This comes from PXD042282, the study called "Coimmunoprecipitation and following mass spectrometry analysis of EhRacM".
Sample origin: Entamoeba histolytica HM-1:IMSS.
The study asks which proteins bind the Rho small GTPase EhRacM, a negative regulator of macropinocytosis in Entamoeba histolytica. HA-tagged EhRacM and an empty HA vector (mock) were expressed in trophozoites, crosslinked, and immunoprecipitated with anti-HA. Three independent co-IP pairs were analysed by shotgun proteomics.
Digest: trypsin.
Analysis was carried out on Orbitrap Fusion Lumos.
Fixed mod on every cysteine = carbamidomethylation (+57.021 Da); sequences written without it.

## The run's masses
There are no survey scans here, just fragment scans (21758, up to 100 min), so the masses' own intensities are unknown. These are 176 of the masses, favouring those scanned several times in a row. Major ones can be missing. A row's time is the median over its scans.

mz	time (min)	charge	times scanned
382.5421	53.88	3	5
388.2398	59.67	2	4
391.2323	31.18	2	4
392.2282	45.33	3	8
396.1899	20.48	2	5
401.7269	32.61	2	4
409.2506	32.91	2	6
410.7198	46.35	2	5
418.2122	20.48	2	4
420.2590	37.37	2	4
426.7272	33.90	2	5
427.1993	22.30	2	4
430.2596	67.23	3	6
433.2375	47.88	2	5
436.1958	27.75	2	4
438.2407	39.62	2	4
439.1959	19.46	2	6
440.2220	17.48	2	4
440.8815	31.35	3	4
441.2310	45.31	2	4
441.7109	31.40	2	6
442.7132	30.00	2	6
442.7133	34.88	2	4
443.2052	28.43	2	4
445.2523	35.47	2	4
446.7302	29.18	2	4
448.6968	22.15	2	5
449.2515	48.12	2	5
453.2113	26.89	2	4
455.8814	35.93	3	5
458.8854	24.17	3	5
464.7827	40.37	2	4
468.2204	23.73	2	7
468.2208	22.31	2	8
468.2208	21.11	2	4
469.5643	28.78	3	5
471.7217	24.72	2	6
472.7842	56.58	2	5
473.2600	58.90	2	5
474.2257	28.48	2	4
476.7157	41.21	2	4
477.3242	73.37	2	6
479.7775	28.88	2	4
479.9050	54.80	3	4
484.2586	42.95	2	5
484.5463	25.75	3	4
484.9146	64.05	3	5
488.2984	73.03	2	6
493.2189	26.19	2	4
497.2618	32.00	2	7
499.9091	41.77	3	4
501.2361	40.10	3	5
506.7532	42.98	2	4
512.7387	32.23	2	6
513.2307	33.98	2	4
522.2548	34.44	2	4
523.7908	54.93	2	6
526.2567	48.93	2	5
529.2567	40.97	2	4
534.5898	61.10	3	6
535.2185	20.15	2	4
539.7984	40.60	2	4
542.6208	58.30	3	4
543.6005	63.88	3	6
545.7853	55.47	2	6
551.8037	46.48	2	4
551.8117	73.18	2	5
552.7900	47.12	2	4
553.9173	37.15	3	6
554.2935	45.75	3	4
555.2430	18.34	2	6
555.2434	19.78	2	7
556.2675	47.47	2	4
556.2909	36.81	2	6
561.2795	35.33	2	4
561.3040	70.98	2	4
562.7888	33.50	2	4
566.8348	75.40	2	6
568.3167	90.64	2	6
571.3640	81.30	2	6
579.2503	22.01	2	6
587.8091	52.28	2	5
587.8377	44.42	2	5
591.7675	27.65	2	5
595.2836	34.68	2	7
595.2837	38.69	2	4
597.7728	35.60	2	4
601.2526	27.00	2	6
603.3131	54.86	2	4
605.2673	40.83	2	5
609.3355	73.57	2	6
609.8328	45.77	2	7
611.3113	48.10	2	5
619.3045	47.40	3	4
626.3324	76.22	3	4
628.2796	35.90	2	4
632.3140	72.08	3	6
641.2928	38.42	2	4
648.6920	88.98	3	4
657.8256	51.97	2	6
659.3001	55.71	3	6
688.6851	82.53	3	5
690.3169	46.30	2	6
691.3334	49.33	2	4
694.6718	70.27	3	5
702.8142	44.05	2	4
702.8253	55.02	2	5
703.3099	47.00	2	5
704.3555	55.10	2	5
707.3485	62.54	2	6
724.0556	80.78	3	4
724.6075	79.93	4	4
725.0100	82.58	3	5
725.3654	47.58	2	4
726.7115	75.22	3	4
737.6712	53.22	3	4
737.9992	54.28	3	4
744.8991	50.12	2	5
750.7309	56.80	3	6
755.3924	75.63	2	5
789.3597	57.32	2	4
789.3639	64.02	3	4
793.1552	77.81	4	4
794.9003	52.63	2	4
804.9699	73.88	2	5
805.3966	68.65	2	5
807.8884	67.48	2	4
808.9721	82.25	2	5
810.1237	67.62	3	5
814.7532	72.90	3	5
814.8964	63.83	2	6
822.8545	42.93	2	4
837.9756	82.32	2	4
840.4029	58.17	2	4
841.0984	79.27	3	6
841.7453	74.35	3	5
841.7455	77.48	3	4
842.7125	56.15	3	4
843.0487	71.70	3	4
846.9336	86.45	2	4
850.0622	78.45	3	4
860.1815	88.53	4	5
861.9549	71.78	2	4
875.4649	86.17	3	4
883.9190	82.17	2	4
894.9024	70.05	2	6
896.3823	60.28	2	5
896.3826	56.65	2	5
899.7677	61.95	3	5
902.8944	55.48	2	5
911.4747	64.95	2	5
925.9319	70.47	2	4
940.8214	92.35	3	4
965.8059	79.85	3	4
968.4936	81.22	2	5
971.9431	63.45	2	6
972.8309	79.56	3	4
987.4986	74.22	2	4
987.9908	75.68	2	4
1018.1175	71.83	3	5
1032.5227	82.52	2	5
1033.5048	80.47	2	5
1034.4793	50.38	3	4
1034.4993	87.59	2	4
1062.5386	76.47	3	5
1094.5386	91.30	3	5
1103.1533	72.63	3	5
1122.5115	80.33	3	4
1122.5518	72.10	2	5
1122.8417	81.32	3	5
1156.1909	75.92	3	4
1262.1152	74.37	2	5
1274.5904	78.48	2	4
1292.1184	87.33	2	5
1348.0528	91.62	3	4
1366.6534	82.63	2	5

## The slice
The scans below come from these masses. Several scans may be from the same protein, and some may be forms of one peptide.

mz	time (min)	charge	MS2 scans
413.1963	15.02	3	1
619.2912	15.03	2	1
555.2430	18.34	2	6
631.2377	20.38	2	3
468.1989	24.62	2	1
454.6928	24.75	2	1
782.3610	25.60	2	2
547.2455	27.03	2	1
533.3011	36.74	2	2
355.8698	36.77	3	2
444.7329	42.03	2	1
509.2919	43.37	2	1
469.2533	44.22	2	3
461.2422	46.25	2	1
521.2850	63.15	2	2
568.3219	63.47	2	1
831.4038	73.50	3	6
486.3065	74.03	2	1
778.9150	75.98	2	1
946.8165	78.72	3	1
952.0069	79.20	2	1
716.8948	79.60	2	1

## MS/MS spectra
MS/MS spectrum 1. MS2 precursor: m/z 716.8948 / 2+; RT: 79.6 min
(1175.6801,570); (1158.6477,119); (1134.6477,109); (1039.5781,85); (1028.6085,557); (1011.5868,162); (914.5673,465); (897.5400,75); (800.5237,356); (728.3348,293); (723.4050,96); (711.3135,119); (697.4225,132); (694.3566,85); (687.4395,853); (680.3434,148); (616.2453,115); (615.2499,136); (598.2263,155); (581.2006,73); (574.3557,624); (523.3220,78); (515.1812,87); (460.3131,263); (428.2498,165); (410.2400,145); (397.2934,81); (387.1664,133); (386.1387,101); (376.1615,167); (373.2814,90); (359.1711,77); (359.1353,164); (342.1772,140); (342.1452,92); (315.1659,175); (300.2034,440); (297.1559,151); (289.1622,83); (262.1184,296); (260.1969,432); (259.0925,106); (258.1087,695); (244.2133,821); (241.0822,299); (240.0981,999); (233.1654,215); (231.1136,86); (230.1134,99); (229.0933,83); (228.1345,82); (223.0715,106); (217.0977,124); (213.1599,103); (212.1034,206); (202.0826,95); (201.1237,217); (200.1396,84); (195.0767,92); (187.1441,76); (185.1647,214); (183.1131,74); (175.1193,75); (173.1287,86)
Marked peaks: y2 = 260.1969; y3 = 373.2814; y4 = 460.3131; y5 = 574.3557; y6 = 687.4395; y7 = 800.5237; y8 = 914.5673; y9 = 1028.6085; y10 = 1175.6801; b2 = 258.1087; y8-NH3 = 897.5400; y9-NH3 = 1011.5868; y10-NH3 = 1158.6477; b2-H2O = 240.0981; b2-NH3 = 241.0822; b3-H2O = 387.1664; b5-H2O = 615.2499; b6-H2O = 728.3348; a2 = 230.1134; internal-SI-CO = 173.1287; internal-SI-H2O = 183.1131; internal-NL-CO = 200.1396; internal-SI = 201.1237; internal-NS = 202.0826; internal-NL = 228.1345; internal-NN = 229.0933; internal-FN = 262.1184; internal-LNS-H2O = 297.1559; internal-LNS = 315.1659; internal-NNL = 342.1772; internal-FNN = 376.1615; internal-LLNS = 428.2498
Putative peptide: EQFNNLLNSIIK
Match confidence: almost certain, 99%

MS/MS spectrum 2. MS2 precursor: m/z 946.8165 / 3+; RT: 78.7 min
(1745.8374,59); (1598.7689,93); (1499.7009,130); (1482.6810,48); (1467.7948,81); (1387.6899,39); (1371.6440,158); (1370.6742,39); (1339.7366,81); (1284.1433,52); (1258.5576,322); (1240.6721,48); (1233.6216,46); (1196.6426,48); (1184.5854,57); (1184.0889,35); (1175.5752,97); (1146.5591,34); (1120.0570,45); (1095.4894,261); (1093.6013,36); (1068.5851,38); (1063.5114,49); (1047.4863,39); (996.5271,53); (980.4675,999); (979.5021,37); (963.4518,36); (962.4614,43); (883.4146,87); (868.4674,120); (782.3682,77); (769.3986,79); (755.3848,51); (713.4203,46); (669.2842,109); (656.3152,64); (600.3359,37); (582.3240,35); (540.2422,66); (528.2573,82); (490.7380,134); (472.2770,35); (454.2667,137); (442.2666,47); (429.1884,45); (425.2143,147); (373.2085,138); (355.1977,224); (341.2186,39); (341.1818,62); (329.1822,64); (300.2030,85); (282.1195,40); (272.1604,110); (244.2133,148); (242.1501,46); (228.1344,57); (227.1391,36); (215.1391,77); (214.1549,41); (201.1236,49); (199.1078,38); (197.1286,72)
Marked peaks: y3 = 425.2143; y4 = 540.2422; y5 = 669.2842; y6 = 782.3682; y7 = 883.4146; y8 = 980.4675; y8++ = 490.7380; y9 = 1095.4894; y10 = 1258.5576; y11 = 1371.6440; y12 = 1499.7009; y13 = 1598.7689; y14 = 1745.8374; y18++ = 1063.5114; y19++ = 1120.0570; y20++ = 1184.0889; y21++ = 1233.6216; y22++ = 1284.1433; b3 = 272.1604; b4 = 373.2085; b5 = 472.2770; b6 = 600.3359; b7 = 713.4203; b11 = 1093.6013; b12 = 1240.6721; b13 = 1339.7366; b14 = 1467.7948; y8-H2O = 962.4614; y12-NH3 = 1482.6810; y20-NH3++ = 1175.5752; b4-H2O = 355.1977; b5-H2O = 454.2667; b6-H2O = 582.3240; internal-IT-H2O = 197.1286; internal-PT = 199.1078; internal-TV = 201.1236; internal-QL-CO = 214.1549; internal-IT = 215.1391; internal-VQ = 228.1344; internal-QL = 242.1501; internal-SGH = 282.1195; internal-TVQ = 329.1822; internal-VQL = 341.2186; internal-SGHF = 429.1884; internal-ITVQ = 442.2666; y20++ isotope = 1184.5854
Putative peptide: SAITVQLVSGHFVQIYDPTIEDSYR
Match confidence: almost certain, 99%

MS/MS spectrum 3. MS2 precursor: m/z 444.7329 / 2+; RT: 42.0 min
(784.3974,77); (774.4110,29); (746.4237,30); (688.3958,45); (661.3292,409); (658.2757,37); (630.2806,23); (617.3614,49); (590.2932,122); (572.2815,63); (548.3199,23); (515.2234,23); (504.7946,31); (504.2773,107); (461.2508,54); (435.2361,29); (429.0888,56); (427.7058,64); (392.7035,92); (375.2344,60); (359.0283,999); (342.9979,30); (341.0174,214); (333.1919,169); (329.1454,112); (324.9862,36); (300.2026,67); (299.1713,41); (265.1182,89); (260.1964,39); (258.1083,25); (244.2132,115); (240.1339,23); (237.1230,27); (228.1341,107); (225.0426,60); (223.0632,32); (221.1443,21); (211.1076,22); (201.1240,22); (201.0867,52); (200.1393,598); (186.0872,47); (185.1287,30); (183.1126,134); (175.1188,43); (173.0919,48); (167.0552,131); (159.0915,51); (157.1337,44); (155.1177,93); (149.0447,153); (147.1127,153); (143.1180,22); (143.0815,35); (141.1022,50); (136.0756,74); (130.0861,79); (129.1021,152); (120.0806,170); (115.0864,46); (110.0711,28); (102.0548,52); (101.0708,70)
Marked peaks: y1 = 147.1127; y2 = 333.1919; y3 = 461.2508; y4 = 590.2932; y5 = 661.3292; y6 = 774.4110; b2 = 228.1341; b3 = 299.1713; y1-H2O = 129.1021; y1-NH3 = 130.0861; y4-H2O = 572.2815; b2-NH3 = 211.1076; a2 = 200.1393; internal-AEQ = 329.1454; internal-AEQW = 515.2234; immonium Q = 101.0708; immonium E = 102.0548; immonium W = 159.0915
Putative peptide: NLAEQWK
Match confidence: almost certain, 99%

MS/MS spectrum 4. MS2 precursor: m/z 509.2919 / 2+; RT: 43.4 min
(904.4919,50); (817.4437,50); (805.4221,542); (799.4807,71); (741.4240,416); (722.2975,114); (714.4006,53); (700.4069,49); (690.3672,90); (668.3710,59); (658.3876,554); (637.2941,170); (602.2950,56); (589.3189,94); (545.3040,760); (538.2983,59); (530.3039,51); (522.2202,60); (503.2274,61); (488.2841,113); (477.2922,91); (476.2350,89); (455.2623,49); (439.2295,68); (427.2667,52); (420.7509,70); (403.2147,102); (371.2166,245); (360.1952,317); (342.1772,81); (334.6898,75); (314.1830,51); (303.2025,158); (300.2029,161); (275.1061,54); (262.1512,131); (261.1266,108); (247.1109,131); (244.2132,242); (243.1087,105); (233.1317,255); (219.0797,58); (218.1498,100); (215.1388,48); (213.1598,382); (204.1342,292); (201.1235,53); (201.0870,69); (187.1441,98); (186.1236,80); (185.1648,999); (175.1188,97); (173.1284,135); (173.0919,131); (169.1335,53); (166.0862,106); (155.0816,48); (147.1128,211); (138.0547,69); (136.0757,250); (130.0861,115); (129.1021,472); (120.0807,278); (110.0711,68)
Marked peaks: y1 = 147.1128; y2 = 204.1342; y3 = 303.2025; y6 = 488.2841; y7 = 545.3040; y8 = 658.3876; y9 = 805.4221; y9++ = 403.2147; y10 = 904.4919; b2 = 213.1598; b3 = 360.1952; b5 = 530.3039; y1-H2O = 129.1021; y1-NH3 = 130.0861; y2-H2O = 186.1236; y9-CH4SO = 741.4240; y9-CH4SO++ = 371.2166; a2 = 185.1648; prec-CH4SO++ = 477.2922; internal-M[Oxidation]L-CO = 233.1317; internal-GGGA = 243.1087; internal-VM[Oxidation] = 247.1109; internal-M[Oxidation]L = 261.1266
Putative peptide: LVM[Oxidation]LGGGAVGK
Match confidence: almost certain, 99%

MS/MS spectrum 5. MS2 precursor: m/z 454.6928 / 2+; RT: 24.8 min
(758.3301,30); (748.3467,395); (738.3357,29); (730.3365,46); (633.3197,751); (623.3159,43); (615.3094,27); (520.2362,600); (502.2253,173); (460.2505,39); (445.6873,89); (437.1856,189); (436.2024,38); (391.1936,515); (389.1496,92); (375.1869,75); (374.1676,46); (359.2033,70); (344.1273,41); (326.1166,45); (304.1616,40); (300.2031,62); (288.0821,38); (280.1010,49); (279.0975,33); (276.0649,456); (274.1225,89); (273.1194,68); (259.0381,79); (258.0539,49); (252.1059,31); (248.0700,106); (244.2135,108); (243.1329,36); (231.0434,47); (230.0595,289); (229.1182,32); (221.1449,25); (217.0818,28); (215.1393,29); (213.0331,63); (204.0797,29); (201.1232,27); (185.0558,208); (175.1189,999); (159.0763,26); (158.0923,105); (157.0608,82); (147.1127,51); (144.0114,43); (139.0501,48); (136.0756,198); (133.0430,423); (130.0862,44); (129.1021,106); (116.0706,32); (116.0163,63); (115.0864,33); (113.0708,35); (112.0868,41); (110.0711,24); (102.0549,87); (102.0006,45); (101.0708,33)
Marked peaks: y1 = 175.1189; y2 = 304.1616; y3 = 391.1936; y4 = 520.2362; y5 = 633.3197; y6 = 748.3467; b2 = 276.0649; b3 = 389.1496; y1-NH3 = 158.0923; y3-NH3 = 374.1676; y4-H2O = 502.2253; y4-NH3++ = 252.1059; y5-H2O = 615.3094; y6-H2O = 730.3365; b2-H2O = 258.0539; a1 = 133.0430; a2 = 248.0700; prec-H2O++ = 445.6873; internal-DL-CO = 201.1232; internal-LE-CO = 215.1393; internal-ES = 217.0818; internal-DL = 229.1182; internal-LE = 243.1329; immonium E = 102.0549; immonium R-NH3 = 112.0868
Putative peptide: CDLESER
Match confidence: almost certain, 99%

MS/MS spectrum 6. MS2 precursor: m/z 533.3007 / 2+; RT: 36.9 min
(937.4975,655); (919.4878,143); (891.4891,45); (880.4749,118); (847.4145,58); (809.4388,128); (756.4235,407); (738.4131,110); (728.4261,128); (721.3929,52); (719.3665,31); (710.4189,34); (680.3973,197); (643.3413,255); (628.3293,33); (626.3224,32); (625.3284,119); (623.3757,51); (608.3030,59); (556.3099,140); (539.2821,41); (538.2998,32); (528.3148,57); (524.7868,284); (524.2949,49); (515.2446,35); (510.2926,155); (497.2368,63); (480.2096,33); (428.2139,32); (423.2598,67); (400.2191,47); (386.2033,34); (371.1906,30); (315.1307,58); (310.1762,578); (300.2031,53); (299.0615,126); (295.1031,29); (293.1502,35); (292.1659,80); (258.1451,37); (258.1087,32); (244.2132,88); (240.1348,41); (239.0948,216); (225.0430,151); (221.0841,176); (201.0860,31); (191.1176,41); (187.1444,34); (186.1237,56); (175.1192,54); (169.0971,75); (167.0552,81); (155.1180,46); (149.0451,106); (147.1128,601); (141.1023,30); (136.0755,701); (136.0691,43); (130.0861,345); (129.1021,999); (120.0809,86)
Marked peaks: y1 = 147.1128; y2 = 310.1762; y3 = 423.2598; y4 = 510.2926; y5 = 623.3757; y6 = 680.3973; y7 = 809.4388; y8 = 880.4749; y9 = 937.4975; b2 = 186.1237; b4 = 386.2033; b6 = 556.3099; b7 = 643.3413; b8 = 756.4235; b9 = 919.4878; y1-H2O = 129.1021; y1-NH3 = 130.0861; y2-H2O = 292.1659; y2-NH3 = 293.1502; b2-NH3 = 169.0971; b3-NH3 = 240.1348; b6-H2O = 538.2998; b6-NH3 = 539.2821; b7-H2O = 625.3284; b8-H2O = 738.4131; a6 = 528.3148; a8 = 728.4261; a9 = 891.4891; prec-H2O++ = 524.2949; prec-NH3++ = 524.7868; internal-AE = 201.0860; internal-GAE = 258.1087; internal-GIS = 258.1451; internal-GAEG = 315.1307; internal-AEGI = 371.1906; immonium Y = 136.0755
Putative peptide: KGAEGISIYK
Match confidence: almost certain, 99%

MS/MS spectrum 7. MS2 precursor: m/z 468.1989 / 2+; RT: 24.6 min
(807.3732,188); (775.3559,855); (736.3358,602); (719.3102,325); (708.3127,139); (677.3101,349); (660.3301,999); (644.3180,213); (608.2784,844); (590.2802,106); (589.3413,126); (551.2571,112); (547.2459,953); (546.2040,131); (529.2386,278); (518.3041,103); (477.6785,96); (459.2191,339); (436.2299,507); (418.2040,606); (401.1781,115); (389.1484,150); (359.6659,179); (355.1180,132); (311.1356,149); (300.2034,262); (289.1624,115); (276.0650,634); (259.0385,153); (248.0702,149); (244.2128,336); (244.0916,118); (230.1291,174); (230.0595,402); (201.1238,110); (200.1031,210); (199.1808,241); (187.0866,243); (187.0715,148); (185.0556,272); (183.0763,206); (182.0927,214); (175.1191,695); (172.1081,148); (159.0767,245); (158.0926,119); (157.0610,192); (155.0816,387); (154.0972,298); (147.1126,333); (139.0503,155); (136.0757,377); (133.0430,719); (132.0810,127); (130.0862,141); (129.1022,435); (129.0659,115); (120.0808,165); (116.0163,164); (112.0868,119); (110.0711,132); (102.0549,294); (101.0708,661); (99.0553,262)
Marked peaks: y1 = 175.1191; y3 = 418.2040; y4 = 547.2459; y5 = 660.3301; y6 = 775.3559; b2 = 276.0650; b3 = 389.1484; y1-NH3 = 158.0926; y3-NH3 = 401.1781; y4-H2O = 529.2386; a1 = 133.0430; a2 = 248.0702; immonium E = 102.0549; immonium R-NH3 = 112.0868
Putative peptide: CDLENER
Match confidence: almost certain, 99%
Probably mixed in: QAQGDFNR (2+, m/z 468.22): b2 = 200.1031; y2 = 289.1624; y3 = 436.2299; y4 = 551.2571; y5 = 608.2784; y6 = 736.3358; y7 = 807.3732

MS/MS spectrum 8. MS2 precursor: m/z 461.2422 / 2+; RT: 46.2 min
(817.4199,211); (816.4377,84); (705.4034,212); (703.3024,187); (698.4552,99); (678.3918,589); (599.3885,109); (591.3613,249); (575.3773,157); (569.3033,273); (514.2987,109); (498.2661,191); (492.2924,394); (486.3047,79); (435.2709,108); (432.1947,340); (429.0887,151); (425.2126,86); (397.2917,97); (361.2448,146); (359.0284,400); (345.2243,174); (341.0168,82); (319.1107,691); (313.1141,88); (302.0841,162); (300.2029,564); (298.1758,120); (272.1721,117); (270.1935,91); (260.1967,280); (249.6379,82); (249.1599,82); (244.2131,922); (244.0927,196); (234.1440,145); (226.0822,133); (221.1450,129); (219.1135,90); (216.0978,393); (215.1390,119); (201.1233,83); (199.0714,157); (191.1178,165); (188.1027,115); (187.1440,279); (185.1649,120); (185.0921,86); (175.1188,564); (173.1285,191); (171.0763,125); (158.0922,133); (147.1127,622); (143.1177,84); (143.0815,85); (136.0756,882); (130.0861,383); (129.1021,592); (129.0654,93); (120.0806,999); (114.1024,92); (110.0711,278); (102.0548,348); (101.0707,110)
Marked peaks: y1 = 175.1188; y3 = 345.2243; y4 = 492.2924; y5 = 591.3613; y6 = 678.3918; b2 = 244.0927; y1-NH3 = 158.0922; b2-H2O = 226.0822; b3-H2O = 313.1141; a2 = 216.0978; immonium E = 102.0548; immonium F = 120.0806
Putative peptide: NESVFAVR
Match confidence: almost certain, 99%

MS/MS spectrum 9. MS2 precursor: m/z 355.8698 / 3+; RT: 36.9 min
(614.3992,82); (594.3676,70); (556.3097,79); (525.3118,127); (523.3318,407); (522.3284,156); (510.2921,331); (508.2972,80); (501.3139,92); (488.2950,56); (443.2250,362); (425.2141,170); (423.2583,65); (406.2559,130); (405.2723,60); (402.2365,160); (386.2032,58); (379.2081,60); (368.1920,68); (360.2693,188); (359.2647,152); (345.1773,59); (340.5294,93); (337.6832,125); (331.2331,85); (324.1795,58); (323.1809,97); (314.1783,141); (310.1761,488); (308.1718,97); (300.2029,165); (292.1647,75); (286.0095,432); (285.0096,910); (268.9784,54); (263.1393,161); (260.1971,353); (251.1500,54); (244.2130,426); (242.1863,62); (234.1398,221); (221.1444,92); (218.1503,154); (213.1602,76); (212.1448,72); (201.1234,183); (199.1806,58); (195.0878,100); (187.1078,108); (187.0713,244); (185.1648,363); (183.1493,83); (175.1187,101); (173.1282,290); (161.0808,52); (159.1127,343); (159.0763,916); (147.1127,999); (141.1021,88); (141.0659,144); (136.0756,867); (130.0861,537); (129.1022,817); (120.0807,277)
The same neutral mass as scan 6, at another charge and at about the same time. The peaks in common include scan 6's b4, b6, y1, y2, y3 and y4.
Marked peaks: y1 = 147.1127; y2 = 310.1761; y3 = 423.2583; y4 = 510.2921; b4 = 386.2032; b5 = 443.2250; b6 = 556.3097; y1-H2O = 129.1022; y1-NH3 = 130.0861; y2-H2O = 292.1647; b3-H2O++ = 120.0807; b4-H2O = 368.1920; b5-H2O = 425.2141; immonium Y = 136.0756
Putative peptide: KGAEGISIYK
Match confidence: almost certain, 99%

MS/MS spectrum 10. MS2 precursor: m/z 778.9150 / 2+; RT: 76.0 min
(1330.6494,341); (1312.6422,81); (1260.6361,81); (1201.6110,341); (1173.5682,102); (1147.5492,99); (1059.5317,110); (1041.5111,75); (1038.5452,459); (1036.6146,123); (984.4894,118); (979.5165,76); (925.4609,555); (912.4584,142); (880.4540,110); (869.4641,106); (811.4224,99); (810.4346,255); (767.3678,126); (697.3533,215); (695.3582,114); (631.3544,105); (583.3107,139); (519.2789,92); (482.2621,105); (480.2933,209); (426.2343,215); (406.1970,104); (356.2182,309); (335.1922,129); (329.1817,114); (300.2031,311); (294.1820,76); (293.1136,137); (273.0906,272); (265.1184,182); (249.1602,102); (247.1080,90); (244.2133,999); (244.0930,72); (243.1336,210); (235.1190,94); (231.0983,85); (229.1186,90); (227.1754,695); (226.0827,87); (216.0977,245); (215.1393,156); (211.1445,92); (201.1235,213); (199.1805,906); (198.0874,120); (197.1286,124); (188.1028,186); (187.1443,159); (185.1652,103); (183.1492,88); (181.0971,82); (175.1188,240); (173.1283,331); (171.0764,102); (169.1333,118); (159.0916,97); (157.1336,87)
Marked peaks: y3 = 335.1922; y4 = 482.2621; y5 = 583.3107; y6 = 697.3533; y7 = 810.4346; y8 = 925.4609; y9 = 1038.5452; y10 = 1201.6110; y11 = 1330.6494; b2 = 227.1754; b3 = 356.2182; b4 = 519.2789; y11-H2O = 1312.6422; a2 = 199.1805; internal-LNT = 329.1817; internal-LEY = 406.1970
Putative peptide: LLEYIDLNTFSTK
Match confidence: almost certain, 99%

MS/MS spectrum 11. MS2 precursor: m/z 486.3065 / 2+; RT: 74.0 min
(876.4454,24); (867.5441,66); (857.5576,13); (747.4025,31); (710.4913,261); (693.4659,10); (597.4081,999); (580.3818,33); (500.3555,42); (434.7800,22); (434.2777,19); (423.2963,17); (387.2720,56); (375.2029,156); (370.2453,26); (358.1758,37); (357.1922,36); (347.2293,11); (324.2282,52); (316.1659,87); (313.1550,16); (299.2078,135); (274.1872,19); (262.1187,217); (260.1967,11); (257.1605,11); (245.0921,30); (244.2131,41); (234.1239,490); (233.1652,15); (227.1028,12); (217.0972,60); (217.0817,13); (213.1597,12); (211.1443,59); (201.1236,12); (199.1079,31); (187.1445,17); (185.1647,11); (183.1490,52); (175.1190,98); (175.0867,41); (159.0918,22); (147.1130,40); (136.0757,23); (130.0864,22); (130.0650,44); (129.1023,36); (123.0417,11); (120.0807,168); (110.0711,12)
Marked peaks: y1 = 175.1190; y2 = 274.1872; y3 = 387.2720; y4 = 500.3555; y5 = 597.4081; y5++ = 299.2078; y6 = 710.4913; y7 = 857.5576; b2 = 262.1187; b3 = 375.2029; y2-NH3 = 257.1605; y3-NH3 = 370.2453; y5-NH3 = 580.3818; y6-NH3 = 693.4659; b2-NH3 = 245.0921; b3-H2O = 357.1922; b3-NH3 = 358.1758; a2 = 234.1239; internal-LP-CO = 183.1490; internal-LV-CO = 185.1647; internal-LP = 211.1443; internal-LV = 213.1597; internal-LPI = 324.2282; internal-PILV = 423.2963; immonium F = 120.0807
Putative peptide: NFLPILVR
Match confidence: almost certain, 99%

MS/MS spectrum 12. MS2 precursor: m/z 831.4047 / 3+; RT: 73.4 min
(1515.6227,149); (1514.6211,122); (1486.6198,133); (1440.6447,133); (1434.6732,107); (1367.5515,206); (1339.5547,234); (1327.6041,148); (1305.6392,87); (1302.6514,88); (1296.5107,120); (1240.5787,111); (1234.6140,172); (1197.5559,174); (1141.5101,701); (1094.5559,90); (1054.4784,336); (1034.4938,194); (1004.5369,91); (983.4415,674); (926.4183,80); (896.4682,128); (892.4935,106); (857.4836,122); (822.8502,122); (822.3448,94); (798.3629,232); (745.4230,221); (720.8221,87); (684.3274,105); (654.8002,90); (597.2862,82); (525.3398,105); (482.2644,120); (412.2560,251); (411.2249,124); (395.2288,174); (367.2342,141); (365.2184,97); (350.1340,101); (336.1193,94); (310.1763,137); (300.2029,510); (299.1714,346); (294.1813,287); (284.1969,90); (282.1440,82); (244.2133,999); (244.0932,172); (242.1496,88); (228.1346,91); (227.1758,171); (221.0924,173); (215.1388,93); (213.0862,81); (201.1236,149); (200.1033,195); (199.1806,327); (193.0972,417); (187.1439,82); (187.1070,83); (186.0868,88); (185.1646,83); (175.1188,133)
Marked peaks: y2 = 310.1763; y3 = 411.2249; y4 = 482.2644; y5 = 597.2862; y6 = 684.3274; y7 = 798.3629; y8 = 926.4183; y9 = 983.4415; y10 = 1054.4784; y11 = 1141.5101; y12 = 1240.5787; y13 = 1327.6041; b2 = 200.1033; b3 = 299.1714; b4 = 412.2560; b5 = 525.3398; b7 = 745.4230; b8 = 892.4935; b10 = 1094.5559; b3-NH3 = 282.1440; b4-NH3 = 395.2288; b12-H2O = 1234.6140; internal-AVI = 284.1969; internal-FSD = 350.1340
Putative peptide: QAVIIGYFSDASVSAGQNSDATYK
Match confidence: almost certain, 99%

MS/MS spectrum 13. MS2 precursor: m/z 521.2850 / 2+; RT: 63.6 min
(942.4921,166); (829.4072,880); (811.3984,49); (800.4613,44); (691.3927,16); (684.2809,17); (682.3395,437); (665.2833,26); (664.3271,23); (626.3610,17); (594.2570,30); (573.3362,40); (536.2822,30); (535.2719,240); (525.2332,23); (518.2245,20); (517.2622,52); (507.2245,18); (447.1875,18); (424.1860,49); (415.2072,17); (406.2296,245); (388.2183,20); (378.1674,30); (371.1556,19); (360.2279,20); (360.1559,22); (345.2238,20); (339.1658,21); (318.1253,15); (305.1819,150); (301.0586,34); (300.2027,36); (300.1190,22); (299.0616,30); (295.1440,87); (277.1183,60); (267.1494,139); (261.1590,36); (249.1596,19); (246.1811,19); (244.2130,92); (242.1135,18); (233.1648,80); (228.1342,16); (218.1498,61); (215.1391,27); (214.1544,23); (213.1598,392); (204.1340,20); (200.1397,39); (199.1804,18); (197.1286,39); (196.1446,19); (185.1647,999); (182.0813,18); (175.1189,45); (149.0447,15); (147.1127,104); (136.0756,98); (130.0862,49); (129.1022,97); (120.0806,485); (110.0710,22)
Marked peaks: y1 = 147.1127; y2 = 218.1498; y3 = 305.1819; y4 = 406.2296; y5 = 535.2719; y6 = 682.3395; y7 = 829.4072; y7++ = 415.2072; y8 = 942.4921; b2 = 213.1598; b3 = 360.2279; y1-H2O = 129.1022; y1-NH3 = 130.0862; y2-H2O = 200.1397; y4-H2O = 388.2183; y5-H2O = 517.2622; y6-H2O = 664.3271; y7-H2O = 811.3984; a2 = 185.1647; internal-LF-CO = 233.1648; internal-LF = 261.1590; internal-FF-CO = 267.1494; internal-FE = 277.1183; internal-FF = 295.1440; internal-FET-H2O = 360.1559; internal-FET = 378.1674; internal-FFE = 424.1860; internal-FFET = 525.2332; immonium F = 120.0806
Putative peptide: VLFFETSAK
Match confidence: almost certain, 99%

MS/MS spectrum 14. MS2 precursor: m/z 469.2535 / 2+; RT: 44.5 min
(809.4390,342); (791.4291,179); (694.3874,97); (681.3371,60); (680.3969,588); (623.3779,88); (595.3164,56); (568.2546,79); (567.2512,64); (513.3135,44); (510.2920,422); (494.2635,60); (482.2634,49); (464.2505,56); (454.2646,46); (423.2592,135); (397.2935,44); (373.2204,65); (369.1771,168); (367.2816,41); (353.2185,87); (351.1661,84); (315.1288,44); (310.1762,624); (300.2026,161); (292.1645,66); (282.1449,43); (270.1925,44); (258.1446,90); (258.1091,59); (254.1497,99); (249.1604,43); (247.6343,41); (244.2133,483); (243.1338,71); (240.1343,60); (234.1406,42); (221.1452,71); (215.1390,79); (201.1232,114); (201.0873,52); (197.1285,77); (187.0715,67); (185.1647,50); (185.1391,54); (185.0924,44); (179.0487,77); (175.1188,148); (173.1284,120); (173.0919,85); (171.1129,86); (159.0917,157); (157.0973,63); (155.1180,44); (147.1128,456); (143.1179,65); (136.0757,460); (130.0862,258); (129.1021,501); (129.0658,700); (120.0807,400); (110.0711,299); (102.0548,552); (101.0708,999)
Against scan 6, this peptide measures about 128.09 Da lighter. The peaks in common include that scan's y1, y2, y3, y4, y5, y6 and y7. Moved by the same mass: that scan's b4 to 258.1091 (b3 here).
Marked peaks: y1 = 147.1128; y2 = 310.1762; y3 = 423.2592; y4 = 510.2920; y5 = 623.3779; y6 = 680.3969; y7 = 809.4390; b2 = 129.0658; b3 = 258.1091; b4 = 315.1288; y1-H2O = 129.1021; y1-NH3 = 130.0862; y2-H2O = 292.1645; y7-H2O = 791.4291; a2 = 101.0708; internal-GI-CO = 143.1179; internal-GI = 171.1129; internal-AE-CO = 173.0919; internal-IS-CO = 173.1284; internal-EG = 187.0715; internal-AE = 201.0873; internal-IS = 201.1232; internal-GIS-H2O = 240.1343; internal-GIS = 258.1446; immonium E = 102.0548; immonium Y = 136.0757
Putative peptide: GAEGISIYK
Match confidence: almost certain, 99%

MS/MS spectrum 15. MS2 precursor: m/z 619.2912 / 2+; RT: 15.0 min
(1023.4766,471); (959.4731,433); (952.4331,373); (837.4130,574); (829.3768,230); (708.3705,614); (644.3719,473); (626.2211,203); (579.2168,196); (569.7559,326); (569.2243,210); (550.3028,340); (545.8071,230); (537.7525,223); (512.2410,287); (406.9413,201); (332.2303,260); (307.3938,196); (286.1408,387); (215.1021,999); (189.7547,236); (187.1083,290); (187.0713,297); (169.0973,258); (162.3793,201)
Marked peaks: y3 = 332.2303; y5 = 550.3028; y7 = 708.3705; y8 = 837.4130; y9 = 952.4331; y10 = 1023.4766; y10++ = 512.2410; y11++ = 569.7559; b2 = 215.1021; b3 = 286.1408; y7-CH4SO = 644.3719; y10-CH4SO = 959.4731; y11-CH4SO++ = 537.7525; b6-H2O = 569.2243; a2 = 187.1083; internal-DA = 187.0713
Putative peptide: VDADEGTAM[Oxidation]GKK
Match confidence: almost certain, 99%

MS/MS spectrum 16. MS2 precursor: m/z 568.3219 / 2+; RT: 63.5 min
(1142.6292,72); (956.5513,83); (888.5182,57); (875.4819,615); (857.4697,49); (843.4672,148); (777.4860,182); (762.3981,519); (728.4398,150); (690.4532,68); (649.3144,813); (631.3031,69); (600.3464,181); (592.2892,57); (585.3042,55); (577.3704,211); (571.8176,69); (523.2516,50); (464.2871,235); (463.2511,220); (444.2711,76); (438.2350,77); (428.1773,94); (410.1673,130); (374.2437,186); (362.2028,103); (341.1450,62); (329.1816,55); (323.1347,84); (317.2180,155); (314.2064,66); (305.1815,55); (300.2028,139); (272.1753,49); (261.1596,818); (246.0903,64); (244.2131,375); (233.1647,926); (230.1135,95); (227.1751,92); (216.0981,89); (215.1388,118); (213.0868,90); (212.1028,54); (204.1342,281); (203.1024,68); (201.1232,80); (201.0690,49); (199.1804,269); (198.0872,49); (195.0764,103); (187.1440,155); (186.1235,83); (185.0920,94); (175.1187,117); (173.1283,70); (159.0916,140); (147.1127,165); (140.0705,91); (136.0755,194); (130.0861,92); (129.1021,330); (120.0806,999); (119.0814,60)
Marked peaks: y1 = 147.1127; y2 = 204.1342; y3 = 305.1815; y4 = 362.2028; y5 = 463.2511; y6 = 592.2892; y7 = 649.3144; y8 = 762.3981; y9 = 875.4819; b2 = 261.1596; b3 = 374.2437; y1-H2O = 129.1021; y1-NH3 = 130.0861; y2-H2O = 186.1235; y7-H2O = 631.3031; y9-H2O = 857.4697; a2 = 233.1647; internal-GTG-H2O = 198.0872; internal-LL-CO = 199.1804; internal-GTG = 216.0981; internal-LL = 227.1751; immonium F = 120.0806
Putative peptide: FLLIGETGTGK
Match confidence: almost certain, 99%

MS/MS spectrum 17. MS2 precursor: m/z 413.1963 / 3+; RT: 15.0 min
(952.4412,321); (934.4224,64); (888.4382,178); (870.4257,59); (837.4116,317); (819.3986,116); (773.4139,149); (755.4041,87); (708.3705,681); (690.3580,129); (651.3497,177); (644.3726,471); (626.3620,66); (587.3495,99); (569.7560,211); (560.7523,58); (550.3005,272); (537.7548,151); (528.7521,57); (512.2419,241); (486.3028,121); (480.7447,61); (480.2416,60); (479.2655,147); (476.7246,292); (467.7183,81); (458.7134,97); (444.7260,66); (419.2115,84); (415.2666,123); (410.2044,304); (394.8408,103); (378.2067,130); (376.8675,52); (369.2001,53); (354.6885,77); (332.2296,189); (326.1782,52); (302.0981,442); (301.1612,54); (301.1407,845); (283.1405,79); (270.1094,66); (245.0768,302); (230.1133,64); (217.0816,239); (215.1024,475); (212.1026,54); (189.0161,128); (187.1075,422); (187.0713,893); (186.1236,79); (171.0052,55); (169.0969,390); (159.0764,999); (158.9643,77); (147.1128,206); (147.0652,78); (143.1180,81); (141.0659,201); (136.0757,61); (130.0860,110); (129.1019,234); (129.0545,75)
Same neutral mass as scan 15, in a different charge state and at about the same time. The peaks in common include that scan's b2, y3, y5, y7, y8, y9, y10++ and y11++.
Marked peaks: y1 = 147.1128; y3 = 332.2296; y4 = 479.2655; y5 = 550.3005; y6 = 651.3497; y6++ = 326.1782; y7 = 708.3705; y7++ = 354.6885; y8 = 837.4116; y8++ = 419.2115; y9 = 952.4412; y9++ = 476.7246; y10++ = 512.2419; y11++ = 569.7560; b2 = 215.1024; y1-H2O = 129.1019; y1-NH3 = 130.0860; y4-CH4SO = 415.2666; y5-CH4SO = 486.3028; y6-CH4SO = 587.3495; y7-CH4SO = 644.3726; y7-H2O = 690.3580; y8-CH4SO = 773.4139; y8-H2O = 819.3986; y8-H2O++ = 410.2044; y9-CH4SO = 888.4382; y9-H2O = 934.4224; y9-CH4SO++ = 444.7260; y9-H2O++ = 467.7183; y10-CH4SO++ = 480.2416; y11-CH4SO++ = 537.7548; y11-H2O++ = 560.7523; a2 = 187.1075; internal-GTA-H2O = 212.1026; internal-GTA = 230.1133; internal-DAD = 302.0981; y10-CH4SO++ isotope = 480.7447
Putative peptide: VDADEGTAM[Oxidation]GKK
Match confidence: almost certain, 99%

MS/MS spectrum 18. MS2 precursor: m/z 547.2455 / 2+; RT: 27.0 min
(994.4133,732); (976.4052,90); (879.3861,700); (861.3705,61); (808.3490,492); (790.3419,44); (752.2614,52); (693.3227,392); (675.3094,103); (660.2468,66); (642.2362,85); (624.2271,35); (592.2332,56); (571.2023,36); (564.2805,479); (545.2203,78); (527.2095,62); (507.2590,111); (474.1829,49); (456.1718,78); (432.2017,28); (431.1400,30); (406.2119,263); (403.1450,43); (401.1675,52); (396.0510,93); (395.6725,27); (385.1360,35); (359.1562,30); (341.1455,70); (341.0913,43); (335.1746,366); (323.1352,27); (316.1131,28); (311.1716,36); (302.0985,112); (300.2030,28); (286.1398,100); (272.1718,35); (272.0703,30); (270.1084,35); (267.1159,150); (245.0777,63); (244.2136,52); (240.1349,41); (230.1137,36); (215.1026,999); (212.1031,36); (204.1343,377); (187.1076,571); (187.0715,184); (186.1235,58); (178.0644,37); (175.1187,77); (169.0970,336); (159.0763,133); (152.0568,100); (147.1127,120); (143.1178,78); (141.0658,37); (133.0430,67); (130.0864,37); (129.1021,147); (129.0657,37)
Against scan 17, this peptide measures about 144.09 Da lighter. Shared peaks include that scan's b2 and y1. Shifted by that mass: scan 17's y4 to 335.1746 (y3 here), y5 to 406.2119 (y4 here), y6 to 507.2590 (y5 here), y7 to 564.2805 (y6 here), y8 to 693.3227 (y7 here).
Marked peaks: y1 = 147.1127; y2 = 204.1343; y3 = 335.1746; y4 = 406.2119; y5 = 507.2590; y6 = 564.2805; y7 = 693.3227; y8 = 808.3490; y9 = 879.3861; y10 = 994.4133; b2 = 215.1026; b3 = 286.1398; b4 = 401.1675; y1-H2O = 129.1021; y1-NH3 = 130.0864; y2-H2O = 186.1235; y7-H2O = 675.3094; y8-H2O = 790.3419; y8-H2O++ = 395.6725; y9-H2O = 861.3705; y10-H2O = 976.4052; a2 = 187.1076; internal-GT-H2O = 141.0658; internal-GT = 159.0763; internal-DA = 187.0715; internal-GTA-H2O = 212.1031; internal-GTA = 230.1137; internal-DE = 245.0777; internal-DAD = 302.0985; internal-ADE = 316.1131; internal-EGTA = 359.1562; internal-DEGT = 403.1450; internal-DADE = 431.1400
Putative peptide: VDADEGTAMGK
Match confidence: almost certain, 99%

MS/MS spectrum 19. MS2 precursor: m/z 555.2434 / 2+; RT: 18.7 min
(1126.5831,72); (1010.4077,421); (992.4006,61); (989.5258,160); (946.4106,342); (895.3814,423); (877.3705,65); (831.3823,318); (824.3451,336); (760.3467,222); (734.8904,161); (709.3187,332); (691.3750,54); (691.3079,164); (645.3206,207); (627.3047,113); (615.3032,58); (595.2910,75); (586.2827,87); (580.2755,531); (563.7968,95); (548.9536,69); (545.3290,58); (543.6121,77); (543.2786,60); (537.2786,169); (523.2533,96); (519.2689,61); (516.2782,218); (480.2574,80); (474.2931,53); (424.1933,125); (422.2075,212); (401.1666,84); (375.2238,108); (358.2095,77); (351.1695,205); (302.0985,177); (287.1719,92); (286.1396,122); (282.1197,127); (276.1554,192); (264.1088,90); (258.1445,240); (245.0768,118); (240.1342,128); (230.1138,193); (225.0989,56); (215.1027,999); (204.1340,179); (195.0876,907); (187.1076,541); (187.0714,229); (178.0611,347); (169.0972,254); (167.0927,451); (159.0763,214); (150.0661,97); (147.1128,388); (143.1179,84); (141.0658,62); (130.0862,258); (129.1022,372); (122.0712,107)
Relative to scan 18, the neutral mass is about 16.00 Da heavier. The peaks in common include scan 18's b2, b3, b4, y1 and y2. Moved by the same mass: that scan's y3 to 351.1695, y4 to 422.2075, y5 to 523.2533, y6 to 580.2755, y7 to 709.3187.
Marked peaks: y1 = 147.1128; y2 = 204.1340; y3 = 351.1695; y4 = 422.2075; y5 = 523.2533; y6 = 580.2755; y7 = 709.3187; y8 = 824.3451; y9 = 895.3814; y10 = 1010.4077; b2 = 215.1027; b3 = 286.1396; b4 = 401.1666; y1-H2O = 129.1022; y1-NH3 = 130.0862; y3-CH4SO = 287.1719; y4-CH4SO = 358.2095; y6-CH4SO = 516.2782; y7-CH4SO = 645.3206; y7-H2O = 691.3079; y8-CH4SO = 760.3467; y9-CH4SO = 831.3823; y9-H2O = 877.3705; y10-CH4SO = 946.4106; y10-H2O = 992.4006; a2 = 187.1076; a3 = 258.1445; internal-GT-H2O = 141.0658; internal-GT = 159.0763; internal-DA = 187.0714; internal-GTA = 230.1138; internal-DE = 245.0768; internal-DAD = 302.0985
Putative peptide: VDADEGTAM[Oxidation]GK
Match confidence: almost certain, 99%

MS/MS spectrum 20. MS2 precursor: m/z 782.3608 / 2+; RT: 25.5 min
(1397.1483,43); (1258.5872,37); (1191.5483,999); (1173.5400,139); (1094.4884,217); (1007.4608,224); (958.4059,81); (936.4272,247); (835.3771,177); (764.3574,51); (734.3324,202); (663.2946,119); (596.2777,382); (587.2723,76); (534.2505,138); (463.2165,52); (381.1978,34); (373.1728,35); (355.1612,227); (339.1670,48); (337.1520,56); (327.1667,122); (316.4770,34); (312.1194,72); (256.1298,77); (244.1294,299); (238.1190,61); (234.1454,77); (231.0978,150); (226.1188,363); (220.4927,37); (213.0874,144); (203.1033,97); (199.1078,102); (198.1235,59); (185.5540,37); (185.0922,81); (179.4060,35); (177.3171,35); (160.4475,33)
Marked peaks: y2 = 234.1454; y4 = 463.2165; y5 = 534.2505; y6 = 663.2946; y7 = 734.3324; y8 = 835.3771; y9 = 936.4272; y10 = 1007.4608; y11 = 1094.4884; y12 = 1191.5483; y12++ = 596.2777; b3 = 244.1294; b4 = 373.1728; y12-H2O = 1173.5400; y12-H2O++ = 587.2723; b3-H2O = 226.1188; b4-H2O = 355.1612; internal-PS = 185.0922; internal-TT = 203.1033; internal-TE-H2O = 213.0874; internal-TE = 231.0978; internal-PSA-H2O = 238.1190; internal-PSA = 256.1298
Putative peptide: AATEPSATTAEANDSK
Match confidence: almost certain, 99%

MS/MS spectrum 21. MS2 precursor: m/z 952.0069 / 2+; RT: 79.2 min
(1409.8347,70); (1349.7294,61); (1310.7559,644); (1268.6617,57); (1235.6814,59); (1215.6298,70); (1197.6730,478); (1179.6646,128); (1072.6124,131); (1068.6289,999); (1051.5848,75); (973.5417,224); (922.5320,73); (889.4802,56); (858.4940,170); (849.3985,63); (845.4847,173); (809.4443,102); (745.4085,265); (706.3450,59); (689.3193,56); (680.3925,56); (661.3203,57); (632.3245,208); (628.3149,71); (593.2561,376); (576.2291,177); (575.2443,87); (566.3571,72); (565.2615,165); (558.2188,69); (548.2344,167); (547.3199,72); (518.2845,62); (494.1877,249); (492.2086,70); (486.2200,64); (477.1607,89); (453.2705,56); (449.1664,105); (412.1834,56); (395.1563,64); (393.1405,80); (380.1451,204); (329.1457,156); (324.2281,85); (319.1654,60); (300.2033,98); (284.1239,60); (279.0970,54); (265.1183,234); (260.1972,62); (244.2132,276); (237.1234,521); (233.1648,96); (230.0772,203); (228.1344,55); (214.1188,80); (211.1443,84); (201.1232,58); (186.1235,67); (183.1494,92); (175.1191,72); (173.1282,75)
Marked peaks: y2 = 260.1972; y4 = 518.2845; y5 = 632.3245; y6 = 745.4085; y7 = 858.4940; y9 = 1068.6289; y10 = 1197.6730; y11 = 1310.7559; y12 = 1409.8347; b2 = 265.1183; b3 = 380.1451; b4 = 494.1877; b5 = 593.2561; b6 = 706.3450; y10-H2O = 1179.6646; b4-NH3 = 477.1607; b5-H2O = 575.2443; b5-NH3 = 576.2291; b6-NH3 = 689.3193; a2 = 237.1234; a5 = 565.2615; internal-PI-CO = 183.1494; internal-NV-CO = 186.1235; internal-PI = 211.1443; internal-NV = 214.1188; internal-LN = 228.1344; internal-DN = 230.0772; internal-YD = 279.0970; internal-PII = 324.2281; internal-DNV = 329.1457; internal-YDN = 393.1405; internal-IEPI = 453.2705; internal-LNEE = 486.2200; internal-YDNV = 492.2086
Putative peptide: TYDNVIEPIILNEELK
Match confidence: almost certain, 99%

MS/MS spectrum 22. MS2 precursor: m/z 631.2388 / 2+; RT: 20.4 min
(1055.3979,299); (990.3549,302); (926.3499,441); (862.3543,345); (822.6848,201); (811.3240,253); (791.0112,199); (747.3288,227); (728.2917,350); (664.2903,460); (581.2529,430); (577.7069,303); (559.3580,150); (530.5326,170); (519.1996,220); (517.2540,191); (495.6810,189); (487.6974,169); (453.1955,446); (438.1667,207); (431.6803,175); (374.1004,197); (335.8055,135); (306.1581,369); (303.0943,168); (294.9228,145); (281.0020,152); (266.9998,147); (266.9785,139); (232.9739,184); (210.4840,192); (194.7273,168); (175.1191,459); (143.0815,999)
Marked peaks: none
Putative peptide: no confident match

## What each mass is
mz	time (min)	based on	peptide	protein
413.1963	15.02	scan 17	VDADEGTAM[Oxidation]GKK	EHI_176140
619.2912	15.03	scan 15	VDADEGTAM[Oxidation]GKK	EHI_176140
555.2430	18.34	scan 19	VDADEGTAM[Oxidation]GK	EHI_176140
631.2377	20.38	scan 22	no label	-
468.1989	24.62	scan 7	CDLENER	a variant or close relative of small monomeric GTPase (A0A8U0WNZ9)
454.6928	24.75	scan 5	CDLESER	small monomeric GTPase (A0A8U0WNZ9)
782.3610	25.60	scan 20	AATEPSATTAEANDSK	small monomeric GTPase (A0A8U0WNZ9)
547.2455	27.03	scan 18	VDADEGTAMGK	EHI_176140
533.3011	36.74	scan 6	KGAEGISIYK	EHI_176140
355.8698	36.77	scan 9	KGAEGISIYK	EHI_176140
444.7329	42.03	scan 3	NLAEQWK	small monomeric GTPase (A0A8U0WNZ9)
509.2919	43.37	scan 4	LVM[Oxidation]LGGGAVGK	small monomeric GTPase (A0A8U0WNZ9)
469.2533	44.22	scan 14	GAEGISIYK	EHI_176140
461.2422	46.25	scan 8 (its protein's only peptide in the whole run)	NESVFAVR	ABC transporter, putative (C4M8M2) (rests on one peptide)
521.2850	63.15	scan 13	VLFFETSAK	small monomeric GTPase (A0A8U0WNZ9)
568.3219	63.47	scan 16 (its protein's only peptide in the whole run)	FLLIGETGTGK	AIG1 family protein, putative (C4M5W9) (rests on one peptide)
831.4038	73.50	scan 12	QAVIIGYFSDASVSAGQNSDATYK	EHI_176140
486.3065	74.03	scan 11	NFLPILVR	Rap-GAP domain-containing protein (C4MA51)
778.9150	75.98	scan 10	LLEYIDLNTFSTK	Rap-GAP domain-containing protein (C4MA51)
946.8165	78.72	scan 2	SAITVQLVSGHFVQIYDPTIEDSYR	small monomeric GTPase (A0A8U0WNZ9)
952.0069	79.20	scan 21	TYDNVIEPIILNEELK	Rap-GAP domain-containing protein (C4MA51)
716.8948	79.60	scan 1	EQFNNLLNSIIK	Rap-GAP domain-containing protein (C4MA51)

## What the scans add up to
- Scans 1, 10, 11 and 21: 4 peptides of Rap-GAP domain-containing protein (EHI_172500, C4MA51). These scans cover residues 140-152, 317-328, 482-497 and 1190-1197 of its 1245 residues.
- Scans 2, 3, 4, 5, 7, 13 and 20: 7 peptides of small monomeric GTPase (EHI_137700, A0A8U0WNZ9) or of its close relatives.
- Scans 6, 9, 12, 14, 15, 17, 18 and 19: 5 peptides of Profilin-1 (EHI_176140, P49230). These scans cover residues 74-94 and 97-120 of its 130 residues.